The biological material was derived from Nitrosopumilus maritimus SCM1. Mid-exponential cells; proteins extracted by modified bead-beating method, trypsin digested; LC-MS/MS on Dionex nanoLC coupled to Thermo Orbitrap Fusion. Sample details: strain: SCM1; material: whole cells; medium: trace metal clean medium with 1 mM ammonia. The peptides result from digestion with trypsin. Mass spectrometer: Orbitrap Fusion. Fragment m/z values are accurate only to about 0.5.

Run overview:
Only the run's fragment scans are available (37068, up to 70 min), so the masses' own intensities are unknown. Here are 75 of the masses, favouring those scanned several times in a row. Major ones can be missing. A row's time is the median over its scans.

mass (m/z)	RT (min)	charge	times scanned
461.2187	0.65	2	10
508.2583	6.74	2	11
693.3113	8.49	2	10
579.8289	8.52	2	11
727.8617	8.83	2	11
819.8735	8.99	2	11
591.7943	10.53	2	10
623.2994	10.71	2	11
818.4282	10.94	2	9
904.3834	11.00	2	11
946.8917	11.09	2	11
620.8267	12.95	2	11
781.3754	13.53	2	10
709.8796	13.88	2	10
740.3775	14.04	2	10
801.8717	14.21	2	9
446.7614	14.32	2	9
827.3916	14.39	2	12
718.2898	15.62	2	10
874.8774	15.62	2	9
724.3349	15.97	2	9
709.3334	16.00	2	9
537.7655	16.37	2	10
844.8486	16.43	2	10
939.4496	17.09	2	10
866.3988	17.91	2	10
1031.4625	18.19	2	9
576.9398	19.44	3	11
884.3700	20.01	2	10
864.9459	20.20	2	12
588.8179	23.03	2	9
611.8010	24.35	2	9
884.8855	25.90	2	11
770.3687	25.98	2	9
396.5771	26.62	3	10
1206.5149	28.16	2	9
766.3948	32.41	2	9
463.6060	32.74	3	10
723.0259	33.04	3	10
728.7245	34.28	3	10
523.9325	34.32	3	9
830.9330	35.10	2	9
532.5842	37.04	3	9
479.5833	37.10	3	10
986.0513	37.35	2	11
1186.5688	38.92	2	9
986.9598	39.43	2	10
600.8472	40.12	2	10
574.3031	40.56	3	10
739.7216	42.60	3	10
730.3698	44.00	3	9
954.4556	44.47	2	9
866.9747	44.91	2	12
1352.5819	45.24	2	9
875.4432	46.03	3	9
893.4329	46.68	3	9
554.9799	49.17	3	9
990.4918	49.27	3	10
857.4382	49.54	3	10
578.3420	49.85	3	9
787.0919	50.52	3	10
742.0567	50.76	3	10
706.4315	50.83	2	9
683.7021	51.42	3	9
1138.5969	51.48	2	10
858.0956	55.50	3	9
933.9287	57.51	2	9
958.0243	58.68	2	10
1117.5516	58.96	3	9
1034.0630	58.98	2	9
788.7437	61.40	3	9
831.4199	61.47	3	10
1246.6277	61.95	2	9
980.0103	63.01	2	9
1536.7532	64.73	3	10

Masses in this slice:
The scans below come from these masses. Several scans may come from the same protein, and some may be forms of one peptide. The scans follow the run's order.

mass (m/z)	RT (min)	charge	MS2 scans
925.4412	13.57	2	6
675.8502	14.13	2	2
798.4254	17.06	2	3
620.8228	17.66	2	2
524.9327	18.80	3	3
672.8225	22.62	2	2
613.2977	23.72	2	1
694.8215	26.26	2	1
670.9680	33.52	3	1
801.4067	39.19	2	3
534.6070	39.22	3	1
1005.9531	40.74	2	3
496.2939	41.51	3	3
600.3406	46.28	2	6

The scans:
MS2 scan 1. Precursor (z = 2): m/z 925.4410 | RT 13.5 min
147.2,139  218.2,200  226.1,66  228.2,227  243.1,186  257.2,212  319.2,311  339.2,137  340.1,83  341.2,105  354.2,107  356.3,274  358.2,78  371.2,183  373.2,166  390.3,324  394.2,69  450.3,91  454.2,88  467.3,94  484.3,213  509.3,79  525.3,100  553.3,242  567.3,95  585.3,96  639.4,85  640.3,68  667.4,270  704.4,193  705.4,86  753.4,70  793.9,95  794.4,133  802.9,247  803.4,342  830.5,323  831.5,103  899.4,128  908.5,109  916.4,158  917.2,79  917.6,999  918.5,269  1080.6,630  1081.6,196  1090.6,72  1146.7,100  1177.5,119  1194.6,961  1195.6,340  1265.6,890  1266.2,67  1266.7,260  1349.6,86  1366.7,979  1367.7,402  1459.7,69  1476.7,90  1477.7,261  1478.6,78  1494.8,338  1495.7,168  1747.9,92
Assigned peaks: 147.2 y1, 218.2 y2, 319.2 y3, 390.3 y4, 553.3 y5, 667.4 y6, 830.5 y7, 917.6 y8, 1080.6 y9, 1194.6 y10, 1265.6 y11, 1366.7 y12, 1494.8 y13, 228.2 b2, 356.3 b3, 484.3 b4, 585.3 b5, 373.2 y4-NH3, 899.4 y8-H2O, 450.3 y8-H2O(2+), 1177.5 y10-NH3, 1349.6 y12-NH3, 1476.7 y13-H2O, 1477.7 y13-NH3, 802.9 y14-H2O(2+), 339.2 b3-NH3, 467.3 b4-NH3, 567.3 b5-H2O, 639.4 b6-NH3, 753.4 b7-NH3, 831.5 y7+i, 918.5 y8+i, 1081.6 y9+i, 1195.6 y10+i, 1367.7 y12+i, 1478.6 y13-NH3+i, 1495.7 y13+i
Call: INQQTANYSYNYATAK (confidence 99%)

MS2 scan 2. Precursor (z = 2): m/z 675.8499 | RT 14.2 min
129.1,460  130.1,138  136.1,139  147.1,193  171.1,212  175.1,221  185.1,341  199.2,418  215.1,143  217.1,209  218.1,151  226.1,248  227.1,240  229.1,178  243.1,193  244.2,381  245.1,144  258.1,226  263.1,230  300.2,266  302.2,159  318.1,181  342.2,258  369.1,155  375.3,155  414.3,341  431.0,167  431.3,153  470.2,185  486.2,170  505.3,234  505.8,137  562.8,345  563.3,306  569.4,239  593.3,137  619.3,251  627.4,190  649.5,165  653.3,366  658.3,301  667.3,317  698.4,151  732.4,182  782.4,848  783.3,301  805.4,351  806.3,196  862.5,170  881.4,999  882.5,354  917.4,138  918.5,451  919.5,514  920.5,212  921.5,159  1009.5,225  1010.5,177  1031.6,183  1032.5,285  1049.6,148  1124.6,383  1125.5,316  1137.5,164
Assigned peaks: 175.1 y1, 653.3 y5, 782.4 y6, 881.4 y7, 1009.5 y8, 505.3 y8(2+), 1124.6 y9, 562.8 y9(2+), 619.3 y10(2+), 342.2 b3, 470.2 b4, 569.4 b5, 698.4 b6, 199.2 a2, 667.3 parent-H2O(2+), 136.1 immonium Y, 783.3 y6+i, 882.5 y7+i, 1010.5 y8+i, 1125.5 y9+i
Call: LLDKVEGEYER (confidence 99%)

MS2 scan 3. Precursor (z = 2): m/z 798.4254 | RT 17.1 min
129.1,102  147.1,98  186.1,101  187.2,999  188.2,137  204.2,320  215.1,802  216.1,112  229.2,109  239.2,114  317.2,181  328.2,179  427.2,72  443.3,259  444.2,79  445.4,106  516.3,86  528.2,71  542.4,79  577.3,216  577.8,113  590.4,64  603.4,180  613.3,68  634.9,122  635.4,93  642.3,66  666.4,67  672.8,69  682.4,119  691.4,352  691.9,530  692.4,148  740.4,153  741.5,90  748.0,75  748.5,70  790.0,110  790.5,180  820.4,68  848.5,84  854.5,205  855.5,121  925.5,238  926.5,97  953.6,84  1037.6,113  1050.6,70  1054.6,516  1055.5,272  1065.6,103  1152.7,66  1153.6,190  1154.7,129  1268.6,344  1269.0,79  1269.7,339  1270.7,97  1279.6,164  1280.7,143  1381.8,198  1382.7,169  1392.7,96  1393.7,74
Assigned peaks: 147.1 y1, 204.2 y2, 317.2 y3, 445.4 y4, 516.3 y5, 603.4 y6, 740.4 y7, 854.5 y8, 925.5 y9, 1054.6 y10, 1153.6 y11, 577.3 y11(2+), 1268.6 y12, 634.9 y12(2+), 1381.8 y13, 691.4 y13(2+), 748.0 y14(2+), 215.1 b2, 328.2 b3, 443.3 b4, 542.4 b5, 1279.6 b12, 1392.7 b13, 129.1 y1-H2O, 186.1 y2-H2O, 427.2 y4-H2O, 1037.6 y10-NH3, 682.4 y13-H2O(2+), 187.2 a2, 444.2 b4+i, 741.5 y7+i, 855.5 y8+i, 926.5 y9+i, 1055.5 y10+i, 1154.7 y11+i, 1280.7 b12+i, 1382.7 y13+i, 1393.7 b13+i
Call: TIIDVEANHSAQLGK (confidence 99%)

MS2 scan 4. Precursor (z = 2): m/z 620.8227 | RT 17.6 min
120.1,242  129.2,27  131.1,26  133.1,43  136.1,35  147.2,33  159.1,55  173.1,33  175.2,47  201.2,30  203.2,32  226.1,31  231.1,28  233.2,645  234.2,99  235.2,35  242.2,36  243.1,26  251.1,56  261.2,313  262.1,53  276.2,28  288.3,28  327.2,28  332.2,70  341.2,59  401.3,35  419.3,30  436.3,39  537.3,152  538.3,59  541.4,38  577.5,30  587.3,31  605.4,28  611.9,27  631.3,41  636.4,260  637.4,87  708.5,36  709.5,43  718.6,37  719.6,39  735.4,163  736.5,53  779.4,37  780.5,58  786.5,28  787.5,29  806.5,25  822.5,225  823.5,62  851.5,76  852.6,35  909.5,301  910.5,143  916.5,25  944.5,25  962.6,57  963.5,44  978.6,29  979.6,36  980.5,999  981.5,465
Assigned peaks: 175.2 y1, 276.2 y2, 436.3 y3, 537.3 y4, 636.4 y5, 735.4 y6, 822.5 y7, 909.5 y8, 980.5 y9, 261.2 b2, 332.2 b3, 419.3 b4, 605.4 b6, 962.6 y9-H2O, 401.3 b4-H2O, 587.3 b6-H2O, 787.5 b8-H2O, 233.2 a2, 611.9 parent-H2O(2+), 538.3 y4+i, 637.4 y5+i, 736.5 y6+i, 823.5 y7+i, 910.5 y8+i, 981.5 y9+i
Call: FIASSVVTC(+57.02)TR (confidence 99%)

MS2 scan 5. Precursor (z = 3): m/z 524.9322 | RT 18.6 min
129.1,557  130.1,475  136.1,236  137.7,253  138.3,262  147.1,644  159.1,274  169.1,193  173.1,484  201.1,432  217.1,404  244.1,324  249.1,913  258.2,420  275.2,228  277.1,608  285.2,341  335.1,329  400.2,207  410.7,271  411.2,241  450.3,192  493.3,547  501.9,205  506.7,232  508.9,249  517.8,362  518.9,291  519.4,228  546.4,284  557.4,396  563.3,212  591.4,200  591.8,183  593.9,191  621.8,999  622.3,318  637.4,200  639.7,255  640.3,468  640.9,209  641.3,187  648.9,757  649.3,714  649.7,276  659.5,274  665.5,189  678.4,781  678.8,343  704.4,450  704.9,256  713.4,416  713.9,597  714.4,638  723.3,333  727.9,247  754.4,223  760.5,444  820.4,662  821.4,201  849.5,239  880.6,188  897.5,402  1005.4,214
Assigned peaks: 147.1 y1, 275.2 y2, 138.3 y2(2+), 546.4 y5, 659.5 y6, 760.5 y7, 897.5 y8, 517.8 y9(2+), 591.4 y10(2+), 648.9 y11(2+), 713.4 y12(2+), 277.1 b2, 129.1 y1-H2O, 508.9 y9-H2O(2+), 249.1 a2
Call: FEDFHHTLTGIQK (confidence 99%)

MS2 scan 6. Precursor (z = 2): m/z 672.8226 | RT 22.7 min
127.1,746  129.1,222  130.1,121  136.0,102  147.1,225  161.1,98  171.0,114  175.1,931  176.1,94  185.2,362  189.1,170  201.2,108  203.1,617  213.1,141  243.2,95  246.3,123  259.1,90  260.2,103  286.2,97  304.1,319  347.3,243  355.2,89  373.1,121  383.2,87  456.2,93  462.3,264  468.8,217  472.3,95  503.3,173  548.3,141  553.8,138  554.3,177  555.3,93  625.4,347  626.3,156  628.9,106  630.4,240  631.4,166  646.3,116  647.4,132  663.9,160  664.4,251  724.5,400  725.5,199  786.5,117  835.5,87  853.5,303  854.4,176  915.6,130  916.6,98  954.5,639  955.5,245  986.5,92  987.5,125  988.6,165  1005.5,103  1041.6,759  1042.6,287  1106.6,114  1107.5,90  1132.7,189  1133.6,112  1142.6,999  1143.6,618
Assigned peaks: 147.1 y1, 260.2 y2, 347.3 y3, 462.3 y4, 625.4 y5, 724.5 y6, 853.5 y7, 954.5 y8, 1041.6 y9, 1142.6 y10, 203.1 b2, 304.1 b3, 129.1 y1-H2O, 243.2 y2-NH3, 185.2 b2-H2O, 286.2 b3-H2O, 175.1 a2, 663.9 parent-H2O(2+), 136.0 immonium Y, 626.3 y5+i, 725.5 y6+i, 854.4 y7+i, 955.5 y8+i, 1042.6 y9+i, 1143.6 y10+i
Call: AMTSTEVYDSLK (confidence 99%)

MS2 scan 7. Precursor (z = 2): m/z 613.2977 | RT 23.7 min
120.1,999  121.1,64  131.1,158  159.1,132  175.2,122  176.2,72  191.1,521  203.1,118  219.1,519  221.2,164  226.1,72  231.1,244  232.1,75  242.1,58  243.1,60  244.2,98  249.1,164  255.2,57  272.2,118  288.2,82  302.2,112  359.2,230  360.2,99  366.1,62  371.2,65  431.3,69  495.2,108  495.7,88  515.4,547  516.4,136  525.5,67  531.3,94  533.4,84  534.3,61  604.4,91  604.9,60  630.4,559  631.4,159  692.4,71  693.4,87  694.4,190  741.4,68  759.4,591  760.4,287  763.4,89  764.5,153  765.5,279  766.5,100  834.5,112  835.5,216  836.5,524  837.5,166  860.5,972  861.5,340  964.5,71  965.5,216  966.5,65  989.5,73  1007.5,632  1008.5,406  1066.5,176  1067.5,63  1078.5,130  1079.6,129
Assigned peaks: 175.2 y1, 272.2 y2, 359.2 y3, 515.4 y5, 630.4 y6, 759.4 y7, 860.5 y8, 1007.5 y9, 1078.5 y10, 219.1 b2, 366.1 b3, 255.2 y2-NH3, 741.4 y7-H2O, 371.2 y7-H2O(2+), 989.5 y9-H2O, 693.4 b6-H2O, 191.1 a2, 604.4 parent-H2O(2+), 516.4 y5+i, 631.4 y6+i, 760.4 y7+i, 861.5 y8+i, 1008.5 y9+i
Call: FAFTEDGVSPR (confidence 99%)

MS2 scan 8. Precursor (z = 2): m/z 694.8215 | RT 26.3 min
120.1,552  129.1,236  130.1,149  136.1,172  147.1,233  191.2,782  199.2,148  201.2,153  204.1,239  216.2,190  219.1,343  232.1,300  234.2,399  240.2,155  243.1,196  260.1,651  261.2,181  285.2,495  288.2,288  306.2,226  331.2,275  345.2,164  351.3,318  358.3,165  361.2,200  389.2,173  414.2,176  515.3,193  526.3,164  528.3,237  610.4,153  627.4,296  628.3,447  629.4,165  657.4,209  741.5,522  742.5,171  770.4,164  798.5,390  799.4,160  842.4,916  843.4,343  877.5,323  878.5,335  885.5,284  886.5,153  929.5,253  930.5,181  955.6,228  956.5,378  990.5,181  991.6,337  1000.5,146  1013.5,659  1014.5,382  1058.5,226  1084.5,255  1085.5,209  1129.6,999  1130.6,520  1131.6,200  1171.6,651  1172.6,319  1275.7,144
Assigned peaks: 147.1 y1, 204.1 y2, 351.3 y3, 741.5 y6, 798.5 y7, 929.5 y8, 1058.5 y9, 1129.6 y10, 260.1 b2, 331.2 b3, 129.1 y1-H2O, 232.1 a2, 120.1 immonium F, 136.1 immonium Y, 742.5 y6+i, 799.4 y7+i, 930.5 y8+i, 1130.6 y10+i
Call: VC(+57.02)AEMGYQVFGK (confidence 99%)

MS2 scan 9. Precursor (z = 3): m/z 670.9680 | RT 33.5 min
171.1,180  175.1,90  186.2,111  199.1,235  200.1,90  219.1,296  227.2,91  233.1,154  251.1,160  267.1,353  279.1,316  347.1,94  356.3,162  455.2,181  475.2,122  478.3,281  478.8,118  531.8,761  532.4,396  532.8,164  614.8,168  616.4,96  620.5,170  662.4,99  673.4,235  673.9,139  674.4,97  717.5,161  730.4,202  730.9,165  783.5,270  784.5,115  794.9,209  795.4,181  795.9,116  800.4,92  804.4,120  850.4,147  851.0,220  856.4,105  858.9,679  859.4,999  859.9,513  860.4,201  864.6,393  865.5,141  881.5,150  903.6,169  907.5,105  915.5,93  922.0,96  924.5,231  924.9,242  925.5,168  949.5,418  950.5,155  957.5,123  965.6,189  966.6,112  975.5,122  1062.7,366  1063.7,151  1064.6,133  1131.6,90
Assigned peaks: 478.3 y4, 864.6 y15(2+), 949.5 y17(2+), 171.1 b2, 1131.6 b10, 859.4 b16-H2O(2+)
Call: LGLDNGIFWDTGDESDEK (confidence 80%)

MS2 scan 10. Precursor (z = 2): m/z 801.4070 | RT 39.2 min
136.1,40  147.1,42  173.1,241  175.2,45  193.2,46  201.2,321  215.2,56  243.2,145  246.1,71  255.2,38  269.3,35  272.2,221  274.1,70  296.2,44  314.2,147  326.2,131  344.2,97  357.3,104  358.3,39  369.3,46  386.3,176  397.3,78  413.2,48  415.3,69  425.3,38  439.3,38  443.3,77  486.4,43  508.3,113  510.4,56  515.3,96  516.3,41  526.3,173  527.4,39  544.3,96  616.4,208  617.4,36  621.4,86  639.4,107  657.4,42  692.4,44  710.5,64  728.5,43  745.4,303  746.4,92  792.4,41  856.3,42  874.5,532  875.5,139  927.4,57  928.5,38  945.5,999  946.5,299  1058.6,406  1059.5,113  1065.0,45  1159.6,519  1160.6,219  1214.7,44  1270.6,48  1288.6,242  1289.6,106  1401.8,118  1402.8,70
Assigned peaks: 175.2 y1, 272.2 y2, 386.3 y3, 515.3 y4, 616.4 y5, 745.4 y6, 874.5 y7, 945.5 y8, 1058.6 y9, 1159.6 y10, 1288.6 y11, 1401.8 y12, 201.2 b2, 314.2 b3, 443.3 b4, 544.3 b5, 657.4 b6, 728.5 b7, 255.2 y2-NH3, 369.3 y3-NH3, 927.4 y8-H2O, 1270.6 y11-H2O, 692.4 y12-H2O(2+), 296.2 b3-H2O, 425.3 b4-H2O, 526.3 b5-H2O, 639.4 b6-H2O, 710.5 b7-H2O, 173.1 a2, 415.3 a4, 617.4 y5+i, 746.4 y6+i, 875.5 y7+i, 946.5 y8+i, 1059.5 y9+i, 1160.6 y10+i, 1289.6 y11+i, 1402.8 y12+i
Call: SILETLAEETENPR (confidence 99%)

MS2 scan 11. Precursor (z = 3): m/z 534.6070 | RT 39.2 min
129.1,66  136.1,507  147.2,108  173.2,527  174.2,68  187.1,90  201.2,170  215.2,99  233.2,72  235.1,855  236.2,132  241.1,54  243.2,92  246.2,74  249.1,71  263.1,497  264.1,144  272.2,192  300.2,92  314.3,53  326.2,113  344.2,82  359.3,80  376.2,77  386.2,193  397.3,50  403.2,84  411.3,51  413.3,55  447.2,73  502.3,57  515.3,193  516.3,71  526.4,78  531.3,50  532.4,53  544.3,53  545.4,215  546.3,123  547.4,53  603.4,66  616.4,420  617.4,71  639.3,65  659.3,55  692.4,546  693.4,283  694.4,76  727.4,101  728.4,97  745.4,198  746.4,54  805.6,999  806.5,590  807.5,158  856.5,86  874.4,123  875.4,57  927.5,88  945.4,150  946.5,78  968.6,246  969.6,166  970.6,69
Same neutral mass as scan 10, at another charge and at about the same time. Shared peaks include that scan's b3, y2, y3, y4, y5, y6, y7 and y8.
Assigned peaks: 272.2 y2, 386.2 y3, 515.3 y4, 616.4 y5, 745.4 y6, 874.4 y7, 945.4 y8, 201.2 b2, 314.3 b3, 727.4 y6-H2O, 856.5 y7-H2O, 927.5 y8-H2O, 692.4 y12-H2O(2+), 526.4 b5-H2O, 639.3 b6-H2O, 968.6 b9-H2O, 173.2 a2, 617.4 y5+i, 746.4 y6+i, 875.4 y7+i, 946.5 y8+i, 969.6 b9-H2O+i
Call: SILETLAEETENPR (confidence 99%)

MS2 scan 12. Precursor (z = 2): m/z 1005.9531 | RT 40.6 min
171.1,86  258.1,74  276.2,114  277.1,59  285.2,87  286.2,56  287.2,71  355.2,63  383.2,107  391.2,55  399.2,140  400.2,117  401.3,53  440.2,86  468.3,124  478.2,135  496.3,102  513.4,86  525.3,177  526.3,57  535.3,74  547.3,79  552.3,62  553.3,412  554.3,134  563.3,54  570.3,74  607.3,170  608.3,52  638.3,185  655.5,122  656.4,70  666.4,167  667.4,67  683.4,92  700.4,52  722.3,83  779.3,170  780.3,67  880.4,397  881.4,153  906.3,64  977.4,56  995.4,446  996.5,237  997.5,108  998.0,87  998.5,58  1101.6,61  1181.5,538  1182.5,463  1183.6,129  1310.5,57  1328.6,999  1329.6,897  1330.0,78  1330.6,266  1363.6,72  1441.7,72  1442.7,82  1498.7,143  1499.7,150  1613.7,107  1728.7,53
Assigned peaks: 276.2 y2, 391.2 y3, 478.2 y4, 607.3 y5, 722.3 y6, 779.3 y7, 880.4 y8, 995.4 y9, 1181.5 y10, 1328.6 y11, 1441.7 y12, 1498.7 y13, 171.1 b2, 399.2 b4, 513.4 b5, 570.3 b6, 683.4 b7, 258.1 y2-H2O, 977.4 y9-H2O, 1310.5 y11-H2O, 496.3 b5-NH3, 552.3 b6-H2O, 553.3 b6-NH3, 666.4 b7-NH3, 655.5 a7, 554.3 b6-NH3+i, 608.3 y5+i, 667.4 b7-NH3+i, 780.3 y7+i, 881.4 y8+i, 996.5 y9+i, 1182.5 y10+i, 1329.6 y11+i, 1499.7 y13+i
Call: LGLDNGIFWDTGDESDEK (confidence 99%)

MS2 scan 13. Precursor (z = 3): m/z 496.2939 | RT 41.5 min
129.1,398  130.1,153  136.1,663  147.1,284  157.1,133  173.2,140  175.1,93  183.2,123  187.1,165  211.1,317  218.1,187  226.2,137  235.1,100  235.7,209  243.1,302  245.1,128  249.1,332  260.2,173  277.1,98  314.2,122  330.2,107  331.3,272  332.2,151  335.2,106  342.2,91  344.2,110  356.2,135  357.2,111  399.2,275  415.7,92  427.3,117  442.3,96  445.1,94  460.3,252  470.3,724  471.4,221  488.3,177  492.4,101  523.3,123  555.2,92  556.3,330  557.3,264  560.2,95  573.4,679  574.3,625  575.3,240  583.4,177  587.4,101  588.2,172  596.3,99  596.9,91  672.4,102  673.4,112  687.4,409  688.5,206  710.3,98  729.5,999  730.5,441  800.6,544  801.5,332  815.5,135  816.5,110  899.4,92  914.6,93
Assigned peaks: 147.1 y1, 218.1 y2, 331.3 y3, 460.3 y4, 573.4 y5, 672.4 y6, 729.5 y7, 800.6 y8, 243.1 b2, 687.4 b6, 344.2 b6(2+), 815.5 b8, 914.6 b9, 129.1 y1-H2O, 314.2 y3-NH3, 442.3 y4-H2O, 226.2 b2-NH3, 556.3 b5-H2O, 688.5 b6+i, 730.5 y7+i, 801.5 y8+i
Call: NKPFSIAGVLEIAK (confidence 99%)

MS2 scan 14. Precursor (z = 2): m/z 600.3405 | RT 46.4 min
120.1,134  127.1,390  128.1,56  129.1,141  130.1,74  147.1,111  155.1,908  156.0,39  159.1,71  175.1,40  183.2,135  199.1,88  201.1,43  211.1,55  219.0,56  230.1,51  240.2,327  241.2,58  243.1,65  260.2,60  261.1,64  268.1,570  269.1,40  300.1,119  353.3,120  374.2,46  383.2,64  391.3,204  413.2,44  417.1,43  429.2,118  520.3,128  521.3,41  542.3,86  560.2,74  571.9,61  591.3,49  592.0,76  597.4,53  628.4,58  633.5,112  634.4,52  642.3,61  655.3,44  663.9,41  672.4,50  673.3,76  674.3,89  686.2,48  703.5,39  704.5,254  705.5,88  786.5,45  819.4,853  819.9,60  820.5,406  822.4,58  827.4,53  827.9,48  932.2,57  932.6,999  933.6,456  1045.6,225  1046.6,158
Assigned peaks: 147.1 y1, 260.2 y2, 391.3 y3, 520.3 y4, 633.5 y5, 704.5 y6, 819.4 y7, 932.6 y8, 1045.6 y9, 571.9 y10(2+), 155.1 b2, 268.1 b3, 129.1 y1-H2O, 243.1 y2-NH3, 374.2 y3-NH3, 127.1 a2, 240.2 a3, 353.3 a4, 521.3 y4+i, 634.4 y5+i, 705.5 y6+i, 933.6 y8+i, 1046.6 y9+i
Call: GPIIDAIEMLK (confidence 99%)

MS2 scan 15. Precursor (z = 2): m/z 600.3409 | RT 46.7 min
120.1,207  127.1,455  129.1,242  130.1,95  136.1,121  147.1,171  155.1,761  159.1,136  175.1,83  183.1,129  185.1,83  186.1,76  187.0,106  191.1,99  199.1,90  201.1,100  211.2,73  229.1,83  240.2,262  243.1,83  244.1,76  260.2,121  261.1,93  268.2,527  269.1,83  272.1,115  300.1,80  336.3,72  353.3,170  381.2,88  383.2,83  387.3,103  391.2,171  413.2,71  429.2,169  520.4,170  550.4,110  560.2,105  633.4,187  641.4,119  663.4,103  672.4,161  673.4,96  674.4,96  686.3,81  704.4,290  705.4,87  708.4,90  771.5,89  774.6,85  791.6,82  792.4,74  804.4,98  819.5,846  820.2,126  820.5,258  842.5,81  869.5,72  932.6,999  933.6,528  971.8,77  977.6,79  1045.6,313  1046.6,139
Same precursor as scan 14 and at about the same time. Recurring here: scan 14's y2, y3, y4, y5, y6, y7, y8 and y9.
Assigned peaks: 147.1 y1, 260.2 y2, 391.2 y3, 520.4 y4, 633.4 y5, 704.4 y6, 819.5 y7, 932.6 y8, 1045.6 y9, 155.1 b2, 268.2 b3, 381.2 b4, 129.1 y1-H2O, 127.1 a2, 240.2 a3, 353.3 a4, 705.4 y6+i, 933.6 y8+i, 1046.6 y9+i
Call: GPIIDAIEMLK (confidence 99%)

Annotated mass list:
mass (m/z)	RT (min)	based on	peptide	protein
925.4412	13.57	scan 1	INQQTANYSYNYATAK	Pyruvate flavodoxin/ferredoxin oxidoreductase domain protein (A9A5B0)
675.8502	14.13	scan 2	LLDKVEGEYER	Pyruvate flavodoxin/ferredoxin oxidoreductase domain protein (A9A5B0)
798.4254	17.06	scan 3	TIIDVEANHSAQLGK	Pyruvate flavodoxin/ferredoxin oxidoreductase domain protein (A9A5B0)
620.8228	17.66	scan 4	FIASSVVTC(+57.02)TR	Pyruvate flavodoxin/ferredoxin oxidoreductase domain protein (A9A5B0)
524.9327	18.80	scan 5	FEDFHHTLTGIQK	Pyruvate flavodoxin/ferredoxin oxidoreductase domain protein (A9A5B0)
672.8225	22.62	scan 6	AMTSTEVYDSLK	Pyruvate flavodoxin/ferredoxin oxidoreductase domain protein (A9A5B0)
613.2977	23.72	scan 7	FAFTEDGVSPR	Pyruvate flavodoxin/ferredoxin oxidoreductase domain protein (A9A5B0)
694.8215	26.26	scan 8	VC(+57.02)AEMGYQVFGK	Pyruvate flavodoxin/ferredoxin oxidoreductase domain protein (A9A5B0)
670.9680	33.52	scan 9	LGLDNGIFWDTGDESDEK (uncertain)	Pyruvate flavodoxin/ferredoxin oxidoreductase domain protein (A9A5B0), if the peptide is right
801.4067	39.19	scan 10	SILETLAEETENPR	Pyruvate flavodoxin/ferredoxin oxidoreductase domain protein (A9A5B0)
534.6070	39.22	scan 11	SILETLAEETENPR	Pyruvate flavodoxin/ferredoxin oxidoreductase domain protein (A9A5B0)
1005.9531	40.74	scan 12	LGLDNGIFWDTGDESDEK	Pyruvate flavodoxin/ferredoxin oxidoreductase domain protein (A9A5B0)
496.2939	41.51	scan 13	NKPFSIAGVLEIAK	Pyruvate flavodoxin/ferredoxin oxidoreductase domain protein (A9A5B0)
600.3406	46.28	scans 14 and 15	GPIIDAIEMLK	Pyruvate flavodoxin/ferredoxin oxidoreductase domain protein (A9A5B0)

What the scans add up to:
- Scans 1, 2, 3, 4, 5, 6, 7, 8, 10, 11, 12, 13, 14 and 15: 12 peptides of Pyruvate flavodoxin/ferredoxin oxidoreductase domain protein (Nmar_0413, A9A5B0). These scans cover residues 28-39, 126-139, 152-165, 209-237, 416-426, 439-460, 463-480, 532-542, 573-587 and 608-619 of its 636 residues. Scan 9 may belong here too.